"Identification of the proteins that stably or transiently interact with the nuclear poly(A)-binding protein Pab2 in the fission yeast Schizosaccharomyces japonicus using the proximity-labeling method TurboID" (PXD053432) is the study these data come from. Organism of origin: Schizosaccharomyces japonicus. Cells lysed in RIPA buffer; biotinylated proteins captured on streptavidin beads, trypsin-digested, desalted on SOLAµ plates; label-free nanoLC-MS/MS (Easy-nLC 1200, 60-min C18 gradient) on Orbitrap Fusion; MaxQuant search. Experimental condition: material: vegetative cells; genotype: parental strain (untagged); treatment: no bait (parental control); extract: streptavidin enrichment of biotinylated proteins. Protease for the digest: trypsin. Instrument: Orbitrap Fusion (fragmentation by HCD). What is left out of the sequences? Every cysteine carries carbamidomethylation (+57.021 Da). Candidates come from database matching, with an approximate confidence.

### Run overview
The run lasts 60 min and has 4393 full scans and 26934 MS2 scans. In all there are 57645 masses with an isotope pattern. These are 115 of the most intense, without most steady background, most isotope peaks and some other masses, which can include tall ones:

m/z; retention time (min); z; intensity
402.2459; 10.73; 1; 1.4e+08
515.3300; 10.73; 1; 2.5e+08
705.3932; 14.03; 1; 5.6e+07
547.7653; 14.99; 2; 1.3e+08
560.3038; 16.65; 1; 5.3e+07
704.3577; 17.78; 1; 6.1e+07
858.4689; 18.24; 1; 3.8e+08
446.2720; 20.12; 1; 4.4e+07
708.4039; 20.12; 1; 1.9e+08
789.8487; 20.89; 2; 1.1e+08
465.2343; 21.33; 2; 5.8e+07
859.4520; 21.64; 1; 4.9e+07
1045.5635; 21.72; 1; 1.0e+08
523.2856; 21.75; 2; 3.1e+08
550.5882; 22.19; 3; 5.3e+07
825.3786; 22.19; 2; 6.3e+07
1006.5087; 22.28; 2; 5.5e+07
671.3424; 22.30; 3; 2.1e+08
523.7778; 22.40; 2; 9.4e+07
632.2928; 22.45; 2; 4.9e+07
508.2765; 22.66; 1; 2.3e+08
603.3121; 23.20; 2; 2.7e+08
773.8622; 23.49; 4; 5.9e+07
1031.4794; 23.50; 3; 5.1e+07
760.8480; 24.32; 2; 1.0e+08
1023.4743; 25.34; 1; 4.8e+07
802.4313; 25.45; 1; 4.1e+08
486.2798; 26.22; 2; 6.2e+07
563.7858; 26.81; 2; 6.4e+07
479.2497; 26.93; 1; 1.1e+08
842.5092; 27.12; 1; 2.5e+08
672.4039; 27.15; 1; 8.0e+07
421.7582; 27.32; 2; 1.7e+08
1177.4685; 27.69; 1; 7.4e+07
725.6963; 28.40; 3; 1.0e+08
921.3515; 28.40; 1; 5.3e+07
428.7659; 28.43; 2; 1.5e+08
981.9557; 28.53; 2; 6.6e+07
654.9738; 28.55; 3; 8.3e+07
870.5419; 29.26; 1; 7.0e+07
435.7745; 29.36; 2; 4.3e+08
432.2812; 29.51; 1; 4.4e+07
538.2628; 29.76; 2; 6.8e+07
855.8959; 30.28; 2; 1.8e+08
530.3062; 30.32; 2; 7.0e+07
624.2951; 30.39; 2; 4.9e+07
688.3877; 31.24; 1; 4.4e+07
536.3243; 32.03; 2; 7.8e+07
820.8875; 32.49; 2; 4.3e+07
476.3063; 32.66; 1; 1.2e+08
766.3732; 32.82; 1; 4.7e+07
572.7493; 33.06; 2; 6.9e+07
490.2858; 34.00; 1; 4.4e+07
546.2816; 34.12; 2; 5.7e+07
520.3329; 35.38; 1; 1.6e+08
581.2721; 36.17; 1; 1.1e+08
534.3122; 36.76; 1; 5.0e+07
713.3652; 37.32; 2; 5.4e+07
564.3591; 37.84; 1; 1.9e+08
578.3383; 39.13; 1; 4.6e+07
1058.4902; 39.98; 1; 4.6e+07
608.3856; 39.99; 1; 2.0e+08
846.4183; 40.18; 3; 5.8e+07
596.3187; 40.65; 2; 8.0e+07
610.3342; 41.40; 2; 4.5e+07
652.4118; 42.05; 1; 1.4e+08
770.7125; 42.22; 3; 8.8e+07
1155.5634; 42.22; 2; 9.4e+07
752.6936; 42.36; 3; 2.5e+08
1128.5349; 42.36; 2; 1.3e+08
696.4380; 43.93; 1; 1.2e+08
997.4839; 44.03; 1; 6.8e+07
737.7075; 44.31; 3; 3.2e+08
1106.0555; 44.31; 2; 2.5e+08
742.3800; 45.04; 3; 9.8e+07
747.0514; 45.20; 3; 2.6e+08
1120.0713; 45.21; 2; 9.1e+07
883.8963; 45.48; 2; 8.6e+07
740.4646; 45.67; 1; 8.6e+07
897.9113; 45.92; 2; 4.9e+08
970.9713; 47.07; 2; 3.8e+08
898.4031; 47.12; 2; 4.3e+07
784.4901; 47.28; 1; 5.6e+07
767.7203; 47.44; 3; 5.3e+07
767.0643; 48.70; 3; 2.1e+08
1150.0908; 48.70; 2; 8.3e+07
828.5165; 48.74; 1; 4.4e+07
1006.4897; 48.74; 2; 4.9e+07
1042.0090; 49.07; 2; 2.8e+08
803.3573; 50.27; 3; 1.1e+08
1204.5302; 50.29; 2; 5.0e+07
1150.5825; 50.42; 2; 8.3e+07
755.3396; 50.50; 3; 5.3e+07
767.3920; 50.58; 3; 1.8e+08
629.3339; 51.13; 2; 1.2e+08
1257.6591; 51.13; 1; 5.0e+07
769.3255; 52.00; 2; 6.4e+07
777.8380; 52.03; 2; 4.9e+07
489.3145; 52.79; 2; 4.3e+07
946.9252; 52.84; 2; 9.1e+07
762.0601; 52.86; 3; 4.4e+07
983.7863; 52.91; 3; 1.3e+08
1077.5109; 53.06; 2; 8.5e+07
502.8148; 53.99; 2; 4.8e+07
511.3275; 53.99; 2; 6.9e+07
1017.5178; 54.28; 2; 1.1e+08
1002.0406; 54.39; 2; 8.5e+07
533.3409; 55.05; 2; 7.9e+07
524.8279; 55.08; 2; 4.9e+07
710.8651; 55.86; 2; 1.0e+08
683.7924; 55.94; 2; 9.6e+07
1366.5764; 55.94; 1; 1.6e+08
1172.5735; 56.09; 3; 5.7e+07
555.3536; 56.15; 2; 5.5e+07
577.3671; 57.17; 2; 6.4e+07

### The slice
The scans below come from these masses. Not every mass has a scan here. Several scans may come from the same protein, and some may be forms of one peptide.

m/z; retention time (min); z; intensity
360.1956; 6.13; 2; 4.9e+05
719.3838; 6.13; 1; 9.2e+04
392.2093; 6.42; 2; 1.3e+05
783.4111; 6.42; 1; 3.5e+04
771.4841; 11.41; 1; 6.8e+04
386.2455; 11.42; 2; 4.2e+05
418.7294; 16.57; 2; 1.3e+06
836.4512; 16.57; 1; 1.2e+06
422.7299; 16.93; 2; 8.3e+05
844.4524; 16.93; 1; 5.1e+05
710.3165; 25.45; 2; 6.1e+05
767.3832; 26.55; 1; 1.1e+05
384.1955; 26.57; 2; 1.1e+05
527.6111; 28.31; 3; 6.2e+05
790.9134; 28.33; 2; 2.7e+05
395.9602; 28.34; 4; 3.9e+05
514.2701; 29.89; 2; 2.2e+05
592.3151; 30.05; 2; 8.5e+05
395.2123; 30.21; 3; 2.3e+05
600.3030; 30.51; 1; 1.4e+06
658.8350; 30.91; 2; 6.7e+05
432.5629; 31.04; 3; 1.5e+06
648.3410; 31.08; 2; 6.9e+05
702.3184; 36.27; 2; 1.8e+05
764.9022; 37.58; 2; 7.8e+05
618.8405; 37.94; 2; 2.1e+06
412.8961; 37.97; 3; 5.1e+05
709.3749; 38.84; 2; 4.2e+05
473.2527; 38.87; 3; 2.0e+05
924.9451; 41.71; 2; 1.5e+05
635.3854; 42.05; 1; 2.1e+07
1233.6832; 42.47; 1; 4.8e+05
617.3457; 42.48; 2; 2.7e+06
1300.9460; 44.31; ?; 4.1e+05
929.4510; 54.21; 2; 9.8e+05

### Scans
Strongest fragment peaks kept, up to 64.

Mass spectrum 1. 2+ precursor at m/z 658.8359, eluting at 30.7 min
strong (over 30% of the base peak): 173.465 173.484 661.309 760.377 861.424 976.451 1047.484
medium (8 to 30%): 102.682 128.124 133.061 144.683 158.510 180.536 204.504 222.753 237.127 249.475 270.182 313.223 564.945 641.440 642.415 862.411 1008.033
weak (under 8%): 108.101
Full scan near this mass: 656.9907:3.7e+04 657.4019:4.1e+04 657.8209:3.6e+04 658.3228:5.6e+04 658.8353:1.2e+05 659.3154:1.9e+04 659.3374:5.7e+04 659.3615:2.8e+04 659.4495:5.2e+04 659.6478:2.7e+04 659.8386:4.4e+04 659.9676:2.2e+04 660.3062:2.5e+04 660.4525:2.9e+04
Candidate sequences:
  VGIADTVGCATPR (highly likely, 90%)
Fragment annotation: 661.309 = y(6); 760.377 = y(7); 861.424 = y(8); 976.451 = y(9); 1047.484 = y(10); 270.182 = b(3)

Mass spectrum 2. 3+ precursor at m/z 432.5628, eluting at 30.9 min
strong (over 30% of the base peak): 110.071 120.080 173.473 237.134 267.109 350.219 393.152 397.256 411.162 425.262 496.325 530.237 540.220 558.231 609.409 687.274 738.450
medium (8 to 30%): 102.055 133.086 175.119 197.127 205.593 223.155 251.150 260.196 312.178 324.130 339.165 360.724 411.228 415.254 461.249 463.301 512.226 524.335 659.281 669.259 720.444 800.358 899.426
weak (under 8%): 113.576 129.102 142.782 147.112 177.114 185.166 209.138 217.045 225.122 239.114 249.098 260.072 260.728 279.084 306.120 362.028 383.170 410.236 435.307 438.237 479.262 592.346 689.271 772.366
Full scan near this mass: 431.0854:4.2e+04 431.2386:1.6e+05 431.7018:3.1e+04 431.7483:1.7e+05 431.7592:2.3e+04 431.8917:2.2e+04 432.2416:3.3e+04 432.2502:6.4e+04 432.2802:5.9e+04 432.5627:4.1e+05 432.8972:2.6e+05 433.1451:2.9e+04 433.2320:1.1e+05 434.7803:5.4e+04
Candidate sequences:
  HEGSFEIVHIK (almost certain, 99%)
Fragment annotation: 147.112 = y(1); 260.196 = y(2); 397.256 = y(3); 496.325 = y(4); 609.409 = y(5); 738.450 = y(6); 267.109 = b(2); 324.130 = b(3); 411.162 = b(4); 558.231 = b(5); 687.274 = b(6); 800.358 = b(7); 899.426 = b(8); 129.102 = y(1)-H2O; 720.444 = y(6)-H2O; 360.724 = y(6)-H2O^2; 249.098 = b(2)-H2O; 306.120 = b(3)-H2O; 393.152 = b(4)-H2O; 540.220 = b(5)-H2O; 669.259 = b(6)-H2O; 239.114 = a(2); 383.170 = a(4); 530.237 = a(5); 659.281 = a(6); 772.366 = a(7); 209.138 = internal-VH-CO; 223.155 = internal-HI-CO; 237.134 = internal-VH; 251.150 = internal-HI; 350.219 = internal-IVH; 463.301 = internal-IVHI; 479.262 = internal-EIVH; 102.055 = Imm-E; 110.071 = Imm-H; 120.080 = Imm-F

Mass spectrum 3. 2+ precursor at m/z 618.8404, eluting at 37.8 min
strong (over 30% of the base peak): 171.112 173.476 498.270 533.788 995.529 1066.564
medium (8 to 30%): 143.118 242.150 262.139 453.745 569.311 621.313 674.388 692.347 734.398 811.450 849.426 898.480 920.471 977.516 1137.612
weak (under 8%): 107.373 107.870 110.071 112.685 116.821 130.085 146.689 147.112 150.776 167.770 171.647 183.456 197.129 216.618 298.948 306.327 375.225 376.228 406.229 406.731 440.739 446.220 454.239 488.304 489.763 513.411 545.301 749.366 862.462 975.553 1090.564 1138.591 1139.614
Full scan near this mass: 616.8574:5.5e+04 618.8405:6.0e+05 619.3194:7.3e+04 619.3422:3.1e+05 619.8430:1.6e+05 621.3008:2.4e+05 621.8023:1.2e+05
Candidate sequences:
  VAAPSHWLLDK (almost certain, 99%)
Fragment annotation: 147.112 = y(1); 262.139 = y(2); 375.225 = y(3); 488.304 = y(4); 674.388 = y(5); 811.450 = y(6); 406.229 = y(6)^2; 898.480 = y(7); 995.529 = y(8); 498.270 = y(8)^2; 1066.564 = y(9); 533.788 = y(9)^2; 1137.612 = y(10); 569.311 = y(10)^2; 171.112 = b(2); 242.150 = b(3); 749.366 = b(7); 862.462 = b(8); 975.553 = b(9); 1090.564 = b(10); 130.085 = y(1)-NH3; 440.739 = y(7)-H2O^2; 977.516 = y(8)-H2O; 489.763 = y(8)-NH3^2; 143.118 = a(2); 621.313 = internal-PSHWL; 734.398 = internal-PSHWLL; 110.071 = Imm-H

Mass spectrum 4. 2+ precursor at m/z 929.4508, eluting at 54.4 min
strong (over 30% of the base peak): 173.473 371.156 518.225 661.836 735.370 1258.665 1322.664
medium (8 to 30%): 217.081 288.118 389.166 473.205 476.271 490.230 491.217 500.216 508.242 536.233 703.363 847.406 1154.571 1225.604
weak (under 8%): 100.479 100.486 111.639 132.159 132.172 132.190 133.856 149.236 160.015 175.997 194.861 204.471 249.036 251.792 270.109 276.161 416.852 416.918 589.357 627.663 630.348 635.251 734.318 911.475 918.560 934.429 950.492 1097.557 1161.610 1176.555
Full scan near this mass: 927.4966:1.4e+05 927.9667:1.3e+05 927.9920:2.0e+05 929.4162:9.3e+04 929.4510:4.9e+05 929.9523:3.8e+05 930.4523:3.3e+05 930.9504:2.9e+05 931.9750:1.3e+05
Candidate sequences:
  TDATFPAGFM[Oxidation]DVISIEK (almost certain, 99%)
Fragment annotation: 276.161 = y(2); 476.271 = y(4); 589.357 = y(5); 950.492 = y(8); 1097.557 = y(9); 1154.571 = y(10); 1225.604 = y(11); 1322.664 = y(12); 661.836 = y(12)^2; 735.370 = y(13)^2; 217.081 = b(2); 288.118 = b(3); 389.166 = b(4); 536.233 = b(5); 1161.610 = y(11)-CH4SO; 1258.665 = y(12)-CH4SO; 270.109 = b(3)-H2O; 371.156 = b(4)-H2O; 518.225 = b(5)-H2O; 508.242 = a(5); 635.251 = internal-PAGFM[Oxidation]D

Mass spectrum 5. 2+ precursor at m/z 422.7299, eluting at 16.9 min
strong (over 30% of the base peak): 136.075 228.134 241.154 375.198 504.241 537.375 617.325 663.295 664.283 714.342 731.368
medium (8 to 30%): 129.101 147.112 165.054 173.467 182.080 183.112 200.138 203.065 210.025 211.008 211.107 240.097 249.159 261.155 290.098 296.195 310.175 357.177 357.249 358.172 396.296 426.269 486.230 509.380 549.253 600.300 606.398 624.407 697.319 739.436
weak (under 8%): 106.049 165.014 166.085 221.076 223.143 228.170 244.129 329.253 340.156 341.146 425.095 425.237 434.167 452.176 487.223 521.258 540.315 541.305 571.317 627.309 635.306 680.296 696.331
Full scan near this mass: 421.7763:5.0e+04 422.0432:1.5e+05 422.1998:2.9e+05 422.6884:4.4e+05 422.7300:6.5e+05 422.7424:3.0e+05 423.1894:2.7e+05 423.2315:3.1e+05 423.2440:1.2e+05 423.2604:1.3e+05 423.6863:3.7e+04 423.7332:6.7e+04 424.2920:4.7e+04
Candidate sequences:
  LNLENNK (almost certain, 99%)
Fragment annotation: 147.112 = y(1); 261.155 = y(2); 375.198 = y(3); 504.241 = y(4); 617.325 = y(5); 731.368 = y(6); 228.134 = b(2); 129.101 = y(1)-H2O; 244.129 = y(2)-NH3; 358.172 = y(3)-NH3; 486.230 = y(4)-H2O; 600.300 = y(5)-NH3; 714.342 = y(6)-NH3; 211.107 = b(2)-NH3; 200.138 = a(2); 357.177 = internal-NLE

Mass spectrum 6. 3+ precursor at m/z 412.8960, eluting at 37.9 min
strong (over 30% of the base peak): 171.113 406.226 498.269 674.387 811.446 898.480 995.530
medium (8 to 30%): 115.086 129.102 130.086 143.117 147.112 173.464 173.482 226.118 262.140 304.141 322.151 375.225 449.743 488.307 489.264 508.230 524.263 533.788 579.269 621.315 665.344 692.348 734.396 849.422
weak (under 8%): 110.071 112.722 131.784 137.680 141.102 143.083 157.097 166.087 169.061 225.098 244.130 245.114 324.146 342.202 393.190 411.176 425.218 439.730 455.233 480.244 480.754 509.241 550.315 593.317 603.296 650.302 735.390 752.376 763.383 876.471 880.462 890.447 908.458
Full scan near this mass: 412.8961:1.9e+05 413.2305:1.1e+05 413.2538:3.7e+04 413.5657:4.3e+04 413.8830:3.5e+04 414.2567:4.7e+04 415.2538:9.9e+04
Same neutral mass as scan 3, at another charge and at about the same time. Recurring here: that scan's y(4), y(5), y(6), y(6)^2, y(7), y(8), y(8)^2 and y(9)^2.
Candidate sequences:
  VAAPSHWLLDK (almost certain, 99%)
Fragment annotation: 147.112 = y(1); 262.140 = y(2); 375.225 = y(3); 488.307 = y(4); 674.387 = y(5); 811.446 = y(6); 406.226 = y(6)^2; 898.480 = y(7); 449.743 = y(7)^2; 995.530 = y(8); 498.269 = y(8)^2; 533.788 = y(9)^2; 171.113 = b(2); 129.102 = y(1)-H2O; 130.086 = y(1)-NH3; 244.130 = y(2)-H2O; 245.114 = y(2)-NH3; 880.462 = y(7)-H2O; 489.264 = y(8)-H2O^2; 143.117 = a(2); 115.086 = internal-AA-CO; 143.083 = internal-AA; 225.098 = internal-SH; 304.141 = internal-PSH-H2O; 322.151 = internal-PSH; 324.146 = internal-HW; 342.202 = internal-LLD; 393.190 = internal-APSH; 411.176 = internal-SHW; 508.230 = internal-PSHW; 524.263 = internal-SHWL; 550.315 = internal-HWLL; 621.315 = internal-PSHWL; 734.396 = internal-PSHWLL; 110.071 = Imm-H

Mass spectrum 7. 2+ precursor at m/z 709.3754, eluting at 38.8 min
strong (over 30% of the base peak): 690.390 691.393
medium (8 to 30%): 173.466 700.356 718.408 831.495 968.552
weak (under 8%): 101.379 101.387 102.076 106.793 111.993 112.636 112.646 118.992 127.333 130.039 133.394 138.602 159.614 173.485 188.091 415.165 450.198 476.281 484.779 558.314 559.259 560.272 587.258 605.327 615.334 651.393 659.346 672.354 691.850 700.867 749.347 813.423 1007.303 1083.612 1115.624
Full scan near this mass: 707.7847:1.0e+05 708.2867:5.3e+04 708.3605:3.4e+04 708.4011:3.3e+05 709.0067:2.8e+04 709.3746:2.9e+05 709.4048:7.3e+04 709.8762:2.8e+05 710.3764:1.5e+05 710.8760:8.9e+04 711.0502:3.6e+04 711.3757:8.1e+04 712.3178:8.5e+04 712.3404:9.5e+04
Candidate sequences:
  TSNFHIIESTLR (almost certain, 99%)
Fragment annotation: 476.281 = y(4); 605.327 = y(5); 718.408 = y(6); 831.495 = y(7); 968.552 = y(8); 484.779 = y(8)^2; 1115.624 = y(9); 558.314 = y(9)^2; 615.334 = y(10)^2; 450.198 = b(4); 587.258 = b(5); 813.423 = b(7); 559.259 = a(5); 700.867 = parent-NH3^2

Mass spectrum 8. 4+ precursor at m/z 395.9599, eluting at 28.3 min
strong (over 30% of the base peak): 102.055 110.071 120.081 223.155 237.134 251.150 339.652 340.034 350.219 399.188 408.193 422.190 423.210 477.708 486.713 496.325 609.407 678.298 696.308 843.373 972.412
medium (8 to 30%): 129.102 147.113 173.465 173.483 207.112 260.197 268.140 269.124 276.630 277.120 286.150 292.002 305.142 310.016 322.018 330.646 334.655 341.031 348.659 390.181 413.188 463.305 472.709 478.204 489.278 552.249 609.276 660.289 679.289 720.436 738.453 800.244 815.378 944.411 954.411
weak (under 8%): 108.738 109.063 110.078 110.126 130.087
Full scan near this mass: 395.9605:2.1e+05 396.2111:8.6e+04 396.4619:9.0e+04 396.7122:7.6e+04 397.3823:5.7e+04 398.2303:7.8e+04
Relative to scan 2, this peptide measures about 285.14 Da heavier. The peaks in common include that scan's y(1), y(2), y(4), y(5) and y(6). Moved by the same mass: that scan's b(2) to 552.249 (b(4) here), b(3) to 609.276 (b(5) here), b(4) to 696.308 (b(6) here), b(5) to 843.373 (b(7) here), b(6) to 972.412 (b(8) here).
Candidate sequences:
  ERHEGSFEIVHIK (almost certain, 99%)
Fragment annotation: 147.113 = y(1); 260.197 = y(2); 496.325 = y(4); 609.407 = y(5); 738.453 = y(6); 286.150 = b(2); 423.210 = b(3); 552.249 = b(4); 276.630 = b(4)^2; 609.276 = b(5); 305.142 = b(5)^2; 696.308 = b(6); 348.659 = b(6)^2; 843.373 = b(7); 422.190 = b(7)^2; 972.412 = b(8); 486.713 = b(8)^2; 129.102 = y(1)-H2O; 130.087 = y(1)-NH3; 720.436 = y(6)-H2O; 268.140 = b(2)-H2O; 269.124 = b(2)-NH3; 678.298 = b(6)-H2O; 679.289 = b(6)-NH3; 339.652 = b(6)-H2O^2; 413.188 = b(7)-H2O^2; 954.411 = b(8)-H2O; 477.708 = b(8)-H2O^2; 478.204 = b(8)-NH3^2; 102.055 = a(1); 815.378 = a(7); 223.155 = internal-HI-CO; 237.134 = internal-VH; 251.150 = internal-HI; 277.120 = internal-FE; 350.219 = internal-IVH; 463.305 = internal-IVHI; 110.071 = Imm-H; 120.081 = Imm-F

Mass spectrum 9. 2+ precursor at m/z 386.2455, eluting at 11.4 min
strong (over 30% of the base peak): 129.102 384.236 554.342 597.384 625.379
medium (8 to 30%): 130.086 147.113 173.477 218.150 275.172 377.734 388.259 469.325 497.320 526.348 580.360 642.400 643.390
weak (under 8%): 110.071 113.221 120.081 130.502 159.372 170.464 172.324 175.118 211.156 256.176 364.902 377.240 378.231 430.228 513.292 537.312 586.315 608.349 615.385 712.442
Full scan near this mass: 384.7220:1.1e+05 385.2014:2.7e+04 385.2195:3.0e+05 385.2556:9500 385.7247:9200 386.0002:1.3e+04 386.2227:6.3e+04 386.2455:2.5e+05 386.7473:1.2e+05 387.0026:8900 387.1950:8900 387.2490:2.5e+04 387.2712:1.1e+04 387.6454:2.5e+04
Candidate sequences:
  RVQLGAK (almost certain, 99%)
Fragment annotation: 147.113 = y(1); 218.150 = y(2); 275.172 = y(3); 388.259 = y(4); 615.385 = y(6); 256.176 = b(2); 384.236 = b(3); 497.320 = b(4); 554.342 = b(5); 625.379 = b(6); 129.102 = y(1)-H2O; 130.086 = y(1)-NH3; 537.312 = b(5)-NH3; 608.349 = b(6)-NH3; 469.325 = a(4); 526.348 = a(5); 597.384 = a(6); 377.240 = parent-H2O^2; 377.734 = parent-NH3^2

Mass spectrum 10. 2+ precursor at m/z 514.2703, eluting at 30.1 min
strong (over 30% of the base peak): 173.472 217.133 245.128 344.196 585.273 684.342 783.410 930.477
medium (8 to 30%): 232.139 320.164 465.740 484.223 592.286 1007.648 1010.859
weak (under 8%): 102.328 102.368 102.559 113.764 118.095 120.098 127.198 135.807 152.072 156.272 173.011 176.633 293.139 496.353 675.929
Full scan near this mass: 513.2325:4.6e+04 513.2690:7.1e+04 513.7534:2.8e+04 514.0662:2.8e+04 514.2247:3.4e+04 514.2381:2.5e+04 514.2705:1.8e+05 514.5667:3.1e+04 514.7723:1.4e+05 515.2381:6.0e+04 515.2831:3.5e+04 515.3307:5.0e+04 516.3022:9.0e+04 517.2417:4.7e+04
Candidate sequences:
  PFVVTHDGR (almost certain, 99%)
Fragment annotation: 232.139 = y(2); 484.223 = y(4); 585.273 = y(5); 293.139 = y(5)^2; 684.342 = y(6); 783.410 = y(7); 930.477 = y(8); 465.740 = y(8)^2; 245.128 = b(2); 344.196 = b(3); 217.133 = a(2)

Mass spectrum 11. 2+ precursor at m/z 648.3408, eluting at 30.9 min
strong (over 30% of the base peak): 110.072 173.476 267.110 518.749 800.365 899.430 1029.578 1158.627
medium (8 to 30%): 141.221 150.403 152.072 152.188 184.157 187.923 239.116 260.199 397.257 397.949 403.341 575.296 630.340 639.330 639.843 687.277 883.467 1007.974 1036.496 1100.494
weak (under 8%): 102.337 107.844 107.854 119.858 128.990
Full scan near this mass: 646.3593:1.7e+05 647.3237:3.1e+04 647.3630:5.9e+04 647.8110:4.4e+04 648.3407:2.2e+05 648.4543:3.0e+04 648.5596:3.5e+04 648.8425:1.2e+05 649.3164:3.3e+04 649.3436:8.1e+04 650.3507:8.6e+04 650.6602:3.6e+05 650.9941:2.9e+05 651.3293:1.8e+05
Same neutral mass as scan 2, in a different charge state and at about the same time. Recurring here: that scan's b(2), b(6), b(7), b(8), y(2) and y(3).
Candidate sequences:
  HEGSFEIVHIK (almost certain, 99%)
Fragment annotation: 260.199 = y(2); 397.257 = y(3); 1029.578 = y(9); 1158.627 = y(10); 267.110 = b(2); 687.277 = b(6); 800.365 = b(7); 899.430 = b(8); 1036.496 = b(9); 518.749 = b(9)^2; 575.296 = b(10)^2; 239.116 = a(2); 110.072 = Imm-H

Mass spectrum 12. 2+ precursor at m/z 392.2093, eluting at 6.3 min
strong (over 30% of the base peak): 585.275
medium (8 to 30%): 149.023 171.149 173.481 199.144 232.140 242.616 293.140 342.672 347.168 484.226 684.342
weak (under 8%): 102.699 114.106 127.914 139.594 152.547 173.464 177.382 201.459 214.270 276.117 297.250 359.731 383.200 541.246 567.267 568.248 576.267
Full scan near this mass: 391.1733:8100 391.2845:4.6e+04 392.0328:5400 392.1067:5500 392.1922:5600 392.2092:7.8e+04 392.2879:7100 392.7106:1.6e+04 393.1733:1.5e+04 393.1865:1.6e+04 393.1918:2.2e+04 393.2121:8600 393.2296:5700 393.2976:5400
Relative to scan 10, this peptide measures about 244.12 Da lighter. Recurring here: that scan's y(2), y(4), y(5), y(5)^2 and y(6).
Candidate sequences:
  VVTHDGR (almost certain, 99%)
Fragment annotation: 232.140 = y(2); 347.168 = y(3); 484.226 = y(4); 242.616 = y(4)^2; 585.275 = y(5); 293.140 = y(5)^2; 684.342 = y(6); 342.672 = y(6)^2; 199.144 = b(2); 567.267 = y(5)-H2O; 568.248 = y(5)-NH3; 171.149 = a(2); 383.200 = parent-H2O^2

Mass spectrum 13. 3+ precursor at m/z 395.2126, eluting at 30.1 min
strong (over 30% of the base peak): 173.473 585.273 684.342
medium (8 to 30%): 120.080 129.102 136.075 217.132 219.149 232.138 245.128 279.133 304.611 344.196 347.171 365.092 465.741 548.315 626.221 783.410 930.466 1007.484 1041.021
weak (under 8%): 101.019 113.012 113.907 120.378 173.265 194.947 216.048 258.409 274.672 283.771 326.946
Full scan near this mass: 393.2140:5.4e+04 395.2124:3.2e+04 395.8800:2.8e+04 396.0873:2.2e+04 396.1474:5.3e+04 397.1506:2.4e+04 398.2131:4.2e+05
Relative to scan 10, the neutral mass is about 156.09 Da heavier. The peaks in common include scan 10's y(2), y(5), y(6), y(7), y(8) and y(8)^2.
Candidate sequences:
  GVPFVVTHDGR (almost certain, 99%)
Fragment annotation: 232.138 = y(2); 347.171 = y(3); 585.273 = y(5); 684.342 = y(6); 783.410 = y(7); 930.466 = y(8); 465.741 = y(8)^2; 129.102 = a(2); 344.196 = internal-VPF; 120.080 = Imm-F

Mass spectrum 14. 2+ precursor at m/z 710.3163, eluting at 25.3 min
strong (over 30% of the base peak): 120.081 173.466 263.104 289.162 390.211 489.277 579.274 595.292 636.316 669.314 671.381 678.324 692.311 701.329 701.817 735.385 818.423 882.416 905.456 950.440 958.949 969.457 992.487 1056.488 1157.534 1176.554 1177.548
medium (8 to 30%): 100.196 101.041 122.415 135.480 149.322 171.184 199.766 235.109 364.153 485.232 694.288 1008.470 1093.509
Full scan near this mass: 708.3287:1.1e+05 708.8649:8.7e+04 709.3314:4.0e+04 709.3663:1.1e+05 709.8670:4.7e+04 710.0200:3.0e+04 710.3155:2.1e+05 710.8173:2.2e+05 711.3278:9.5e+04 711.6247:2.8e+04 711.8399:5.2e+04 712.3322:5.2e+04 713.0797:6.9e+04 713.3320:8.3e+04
Candidate sequences:
  FDTSSM[Oxidation]VM[Oxidation]VTGGR (almost certain, 99%)
Fragment annotation: 289.162 = y(3); 390.211 = y(4); 489.277 = y(5); 636.316 = y(6); 735.385 = y(7); 882.416 = y(8); 969.457 = y(9); 485.232 = y(9)^2; 1056.488 = y(10); 1157.534 = y(11); 579.274 = y(11)^2; 263.104 = b(2); 364.153 = b(3); 818.423 = y(8)-CH4SO; 905.456 = y(9)-CH4SO; 992.487 = y(10)-CH4SO; 235.109 = a(2); 678.324 = parent-CH4SO^2; 701.817 = parent-NH3^2; 120.081 = Imm-F

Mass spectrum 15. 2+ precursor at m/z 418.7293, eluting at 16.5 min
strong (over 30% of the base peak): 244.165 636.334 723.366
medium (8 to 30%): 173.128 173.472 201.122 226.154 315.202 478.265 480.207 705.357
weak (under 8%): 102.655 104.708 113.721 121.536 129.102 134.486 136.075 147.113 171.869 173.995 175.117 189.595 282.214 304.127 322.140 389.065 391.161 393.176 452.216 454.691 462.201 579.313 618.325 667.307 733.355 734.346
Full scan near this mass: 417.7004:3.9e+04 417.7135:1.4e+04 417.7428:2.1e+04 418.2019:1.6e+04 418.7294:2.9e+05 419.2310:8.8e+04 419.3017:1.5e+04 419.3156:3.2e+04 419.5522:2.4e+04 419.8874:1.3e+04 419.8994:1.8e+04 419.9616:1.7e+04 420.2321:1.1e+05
Candidate sequences:
  LSGTYAPK (almost certain, 99%)
Fragment annotation: 147.113 = y(1); 244.165 = y(2); 315.202 = y(3); 478.265 = y(4); 579.313 = y(5); 636.334 = y(6); 723.366 = y(7); 201.122 = b(2); 129.102 = y(1)-H2O; 226.154 = y(2)-H2O; 618.325 = y(6)-H2O; 705.357 = y(7)-H2O; 173.128 = a(2); 304.127 = internal-GTY-H2O; 322.140 = internal-GTY; 393.176 = internal-GTYA; 136.075 = Imm-Y

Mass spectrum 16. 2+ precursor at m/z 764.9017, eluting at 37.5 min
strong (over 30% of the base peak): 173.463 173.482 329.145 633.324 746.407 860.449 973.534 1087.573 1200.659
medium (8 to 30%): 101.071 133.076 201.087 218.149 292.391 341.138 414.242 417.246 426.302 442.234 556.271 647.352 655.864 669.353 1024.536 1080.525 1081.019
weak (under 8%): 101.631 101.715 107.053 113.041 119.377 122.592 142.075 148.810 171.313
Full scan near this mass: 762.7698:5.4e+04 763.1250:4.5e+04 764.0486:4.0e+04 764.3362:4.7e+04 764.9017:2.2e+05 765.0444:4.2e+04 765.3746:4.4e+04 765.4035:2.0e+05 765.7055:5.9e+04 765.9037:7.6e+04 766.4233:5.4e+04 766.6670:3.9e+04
Candidate sequences:
  AEQLNLNLTDAQAK (almost certain, 99%)
Fragment annotation: 218.149 = y(2); 417.246 = y(4); 633.324 = y(6); 746.407 = y(7); 860.449 = y(8); 973.534 = y(9); 1087.573 = y(10); 1200.659 = y(11); 201.087 = b(2); 329.145 = b(3); 442.234 = b(4); 556.271 = b(5); 669.353 = b(6); 655.864 = y(12)-H2O^2; 101.071 = Imm-Q

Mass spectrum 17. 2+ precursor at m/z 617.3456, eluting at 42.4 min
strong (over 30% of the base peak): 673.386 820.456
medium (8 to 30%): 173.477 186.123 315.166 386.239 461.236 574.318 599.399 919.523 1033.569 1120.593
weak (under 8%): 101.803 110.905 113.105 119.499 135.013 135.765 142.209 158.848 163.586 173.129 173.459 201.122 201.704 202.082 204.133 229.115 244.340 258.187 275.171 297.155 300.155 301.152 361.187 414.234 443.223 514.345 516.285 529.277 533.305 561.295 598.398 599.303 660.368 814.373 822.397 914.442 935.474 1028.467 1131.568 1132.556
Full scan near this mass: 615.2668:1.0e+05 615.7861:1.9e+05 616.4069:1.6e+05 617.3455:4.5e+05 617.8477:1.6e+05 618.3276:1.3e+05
Candidate sequences:
  LSNVFVIGEAGK (almost certain, 99%)
Fragment annotation: 204.133 = y(2); 275.171 = y(3); 461.236 = y(5); 574.318 = y(6); 673.386 = y(7); 820.456 = y(8); 919.523 = y(9); 1033.569 = y(10); 1120.593 = y(11); 201.122 = b(2); 315.166 = b(3); 414.234 = b(4); 561.295 = b(5); 660.368 = b(6); 186.123 = y(2)-H2O; 443.223 = y(5)-H2O; 297.155 = b(3)-H2O; 173.129 = a(2); 386.239 = a(4); 533.305 = a(5); 202.082 = internal-SN; 300.155 = internal-IGE; 301.152 = internal-SNV; 361.187 = internal-NVF

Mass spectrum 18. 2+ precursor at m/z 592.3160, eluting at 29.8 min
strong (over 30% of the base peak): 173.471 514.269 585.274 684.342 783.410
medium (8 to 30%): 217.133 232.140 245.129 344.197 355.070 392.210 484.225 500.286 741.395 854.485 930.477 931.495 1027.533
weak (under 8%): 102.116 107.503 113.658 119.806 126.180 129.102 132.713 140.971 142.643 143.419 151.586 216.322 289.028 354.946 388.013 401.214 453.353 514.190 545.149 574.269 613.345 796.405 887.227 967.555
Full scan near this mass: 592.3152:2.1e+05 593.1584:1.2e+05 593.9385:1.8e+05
Same neutral mass as scan 13, at another charge and at about the same time. Shared peaks include that scan's y(2), y(5), y(6), y(7) and y(8).
Candidate sequences:
  GVPFVVTHDGR (almost certain, 99%)
Fragment annotation: 232.140 = y(2); 484.225 = y(4); 585.274 = y(5); 684.342 = y(6); 783.410 = y(7); 392.210 = y(7)^2; 930.477 = y(8); 1027.533 = y(9); 514.269 = y(9)^2; 401.214 = b(4); 500.286 = b(5); 129.102 = a(2); 217.133 = internal-PF-CO; 245.129 = internal-PF; 344.197 = internal-VPF

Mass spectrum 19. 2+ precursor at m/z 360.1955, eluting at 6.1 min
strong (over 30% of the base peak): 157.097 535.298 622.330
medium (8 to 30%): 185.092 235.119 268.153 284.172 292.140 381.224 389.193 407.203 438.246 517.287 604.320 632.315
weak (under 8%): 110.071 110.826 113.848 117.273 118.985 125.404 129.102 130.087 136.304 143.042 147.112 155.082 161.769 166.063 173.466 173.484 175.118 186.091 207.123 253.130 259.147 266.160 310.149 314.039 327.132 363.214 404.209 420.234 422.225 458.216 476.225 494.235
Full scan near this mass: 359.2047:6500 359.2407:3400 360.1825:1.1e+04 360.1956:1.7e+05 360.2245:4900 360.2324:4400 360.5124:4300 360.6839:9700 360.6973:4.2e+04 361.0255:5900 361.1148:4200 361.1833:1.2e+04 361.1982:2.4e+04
Candidate sequences:
  PSPGPHK (almost certain, 99%)
Fragment annotation: 147.112 = y(1); 284.172 = y(2); 381.224 = y(3); 438.246 = y(4); 535.298 = y(5); 268.153 = y(5)^2; 622.330 = y(6); 185.092 = b(2); 129.102 = y(1)-H2O; 130.087 = y(1)-NH3; 266.160 = y(2)-H2O; 363.214 = y(3)-H2O; 420.234 = y(4)-H2O; 604.320 = y(6)-H2O; 157.097 = a(2); 155.082 = internal-PG; 207.123 = internal-PH-CO; 235.119 = internal-PH; 292.140 = internal-GPH; 389.193 = internal-PGPH; 110.071 = Imm-H

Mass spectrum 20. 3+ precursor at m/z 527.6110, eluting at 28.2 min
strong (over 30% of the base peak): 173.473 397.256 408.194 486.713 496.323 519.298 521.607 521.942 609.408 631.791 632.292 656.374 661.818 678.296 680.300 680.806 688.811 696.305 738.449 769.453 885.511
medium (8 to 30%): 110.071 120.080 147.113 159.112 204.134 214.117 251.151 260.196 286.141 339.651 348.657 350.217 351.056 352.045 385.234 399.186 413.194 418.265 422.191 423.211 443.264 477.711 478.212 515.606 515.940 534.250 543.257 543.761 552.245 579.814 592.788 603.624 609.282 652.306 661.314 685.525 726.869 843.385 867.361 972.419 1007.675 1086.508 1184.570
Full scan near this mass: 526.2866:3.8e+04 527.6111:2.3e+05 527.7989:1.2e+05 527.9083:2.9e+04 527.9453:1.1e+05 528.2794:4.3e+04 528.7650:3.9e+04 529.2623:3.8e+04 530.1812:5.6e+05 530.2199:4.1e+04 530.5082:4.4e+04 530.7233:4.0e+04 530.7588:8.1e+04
Same neutral mass as scan 8, at another charge and at about the same time. Recurring here: scan 8's b(7)^2, b(8), b(8)^2, y(1), y(2), y(4), y(5) and y(6).
Candidate sequences:
  ERHEGSFEIVHIK (almost certain, 99%)
Fragment annotation: 147.113 = y(1); 260.196 = y(2); 397.256 = y(3); 496.323 = y(4); 609.408 = y(5); 738.449 = y(6); 885.511 = y(7); 443.264 = y(7)^2; 579.814 = y(10)^2; 423.211 = b(3); 552.245 = b(4); 609.282 = b(5); 696.305 = b(6); 348.657 = b(6)^2; 843.385 = b(7); 422.191 = b(7)^2; 972.419 = b(8); 486.713 = b(8)^2; 543.257 = b(9)^2; 1184.570 = b(10); 592.788 = b(10)^2; 661.314 = b(11)^2; 678.296 = b(6)-H2O; 339.651 = b(6)-H2O^2; 477.711 = b(8)-H2O^2; 652.306 = b(11)-H2O^2; 521.607 = parent-H2O^3; 521.942 = parent-NH3^3; 251.151 = internal-HI; 350.217 = internal-IVH; 110.071 = Imm-H; 120.080 = Imm-F

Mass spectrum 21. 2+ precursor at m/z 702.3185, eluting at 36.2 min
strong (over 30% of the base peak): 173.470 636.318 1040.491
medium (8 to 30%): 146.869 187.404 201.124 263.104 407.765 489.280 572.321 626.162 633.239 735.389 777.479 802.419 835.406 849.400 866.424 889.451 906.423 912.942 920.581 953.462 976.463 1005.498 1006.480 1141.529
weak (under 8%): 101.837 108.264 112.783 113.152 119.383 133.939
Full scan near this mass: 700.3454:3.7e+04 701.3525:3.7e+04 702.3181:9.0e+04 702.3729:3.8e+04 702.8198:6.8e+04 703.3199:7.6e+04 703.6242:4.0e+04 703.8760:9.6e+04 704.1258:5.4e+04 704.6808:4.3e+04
Relative to scan 14, the neutral mass is about 16.00 Da lighter. Shared peaks include that scan's b(2), y(5), y(6) and y(7). Shifted by that mass: that scan's y(8) to 866.424, y(9) to 953.462, y(10) to 1040.491, y(11) to 1141.529.
Candidate sequences:
  FDTSSMVM[Oxidation]VTGGR (almost certain, 99%)
Fragment annotation: 489.280 = y(5); 636.318 = y(6); 735.389 = y(7); 866.424 = y(8); 953.462 = y(9); 1040.491 = y(10); 1141.529 = y(11); 263.104 = b(2); 572.321 = y(6)-CH4SO; 849.400 = y(8)-NH3

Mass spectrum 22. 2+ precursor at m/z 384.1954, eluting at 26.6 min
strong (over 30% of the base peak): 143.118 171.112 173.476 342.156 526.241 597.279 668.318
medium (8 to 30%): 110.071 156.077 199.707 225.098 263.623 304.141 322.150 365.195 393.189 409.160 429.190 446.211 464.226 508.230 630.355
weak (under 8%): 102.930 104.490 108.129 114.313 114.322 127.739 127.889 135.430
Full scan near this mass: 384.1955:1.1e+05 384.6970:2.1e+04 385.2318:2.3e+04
Against scan 6, this peptide measures about 469.29 Da lighter. The peaks in common include that scan's b(2). Shifted by that mass, divided by the ion's charge: scan 6's y(6) to 342.156 (y(2) here), y(7) to 429.190 (y(3) here), y(8) to 526.241 (y(4) here), y(8)^2 to 263.623 (y(4)^2 here).
Candidate sequences:
  VAAPSHW (almost certain, 99%)
Fragment annotation: 342.156 = y(2); 429.190 = y(3); 526.241 = y(4); 263.623 = y(4)^2; 597.279 = y(5); 668.318 = y(6); 171.112 = b(2); 508.230 = y(4)-H2O; 143.118 = a(2); 225.098 = internal-SH; 304.141 = internal-PSH-H2O; 322.150 = internal-PSH; 393.189 = internal-APSH; 110.071 = Imm-H

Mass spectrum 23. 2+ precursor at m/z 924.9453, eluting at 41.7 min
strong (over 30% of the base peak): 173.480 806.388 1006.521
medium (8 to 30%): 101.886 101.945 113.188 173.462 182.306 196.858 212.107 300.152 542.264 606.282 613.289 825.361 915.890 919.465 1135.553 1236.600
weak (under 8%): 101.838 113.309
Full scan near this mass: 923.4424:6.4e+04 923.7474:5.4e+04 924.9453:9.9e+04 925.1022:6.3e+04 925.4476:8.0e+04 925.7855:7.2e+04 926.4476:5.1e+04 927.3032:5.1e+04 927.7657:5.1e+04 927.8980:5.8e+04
Candidate sequences:
  [Acetyl]-SAVNQATESLSIDETNK (almost certain, 99%)
Fragment annotation: 606.282 = y(5); 806.388 = y(7); 919.465 = y(8); 1006.521 = y(9); 1135.553 = y(10); 1236.600 = y(11); 300.152 = b(3); 542.264 = b(5); 613.289 = b(6); 825.361 = b(8)-H2O

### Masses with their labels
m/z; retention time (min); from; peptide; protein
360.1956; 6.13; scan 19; PSPGPHK; rps402
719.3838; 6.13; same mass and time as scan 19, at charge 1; PSPGPHK; rps402
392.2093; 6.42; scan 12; VVTHDGR; rps402
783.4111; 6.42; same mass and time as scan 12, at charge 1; VVTHDGR; rps402
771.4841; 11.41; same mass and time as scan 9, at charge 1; RVQLGAK; rps402
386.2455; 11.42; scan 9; RVQLGAK; rps402
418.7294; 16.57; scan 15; LSGTYAPK; rps402
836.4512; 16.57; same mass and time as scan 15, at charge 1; LSGTYAPK; rps402
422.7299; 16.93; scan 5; LNLENNK; rps402
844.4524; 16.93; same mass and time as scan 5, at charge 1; LNLENNK; rps402
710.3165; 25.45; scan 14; FDTSSM[Oxidation]VM[Oxidation]VTGGR; rps402
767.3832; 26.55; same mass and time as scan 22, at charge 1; VAAPSHW; rps402
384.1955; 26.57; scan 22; VAAPSHW; rps402
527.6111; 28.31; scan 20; ERHEGSFEIVHIK; rps402
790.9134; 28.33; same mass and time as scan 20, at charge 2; ERHEGSFEIVHIK; rps402
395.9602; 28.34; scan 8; ERHEGSFEIVHIK; rps402
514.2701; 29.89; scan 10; PFVVTHDGR; rps402
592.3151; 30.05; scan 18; GVPFVVTHDGR; rps402
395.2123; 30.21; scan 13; GVPFVVTHDGR; rps402
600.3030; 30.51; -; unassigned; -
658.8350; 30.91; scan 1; VGIADTVGCATPR; lys4
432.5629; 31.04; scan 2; HEGSFEIVHIK; rps402
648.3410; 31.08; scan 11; HEGSFEIVHIK; rps402
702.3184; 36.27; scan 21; FDTSSMVM[Oxidation]VTGGR; rps402
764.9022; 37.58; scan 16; AEQLNLNLTDAQAK; lys4
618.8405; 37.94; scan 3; VAAPSHWLLDK; rps402
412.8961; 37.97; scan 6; VAAPSHWLLDK; rps402
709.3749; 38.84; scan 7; TSNFHIIESTLR; lys4
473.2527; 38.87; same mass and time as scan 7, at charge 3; TSNFHIIESTLR; lys4
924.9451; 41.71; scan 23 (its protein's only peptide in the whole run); [Acetyl]-SAVNQATESLSIDETNK; snu66 (rests on one peptide)
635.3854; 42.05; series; probably an ethoxylated polymer, one of a series 44.026 Da apart in neutral mass; -
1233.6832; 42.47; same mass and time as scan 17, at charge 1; LSNVFVIGEAGK; rps402
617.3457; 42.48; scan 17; LSNVFVIGEAGK; rps402
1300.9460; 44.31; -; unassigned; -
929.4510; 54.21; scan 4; TDATFPAGFM[Oxidation]DVISIEK; rps402

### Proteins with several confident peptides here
- Scans 1, 7 and 16: 3 peptides of homocitrate synthase (lys4, B6K7H6). These scans cover residues 60-71, 220-232 and 390-403 of its 454 residues.
- Scans 2, 3, 4, 5, 6, 8, 9, 10, 11, 12, 13, 14, 15, 17, 18, 19, 20, 21 and 22: 14 peptides of 40S ribosomal protein S4 (rps402, B6K6J1). These scans cover residues 12-37, 78-94, 128-145, 162-168, 175-187, 199-211 and 222-233 of its 262 residues.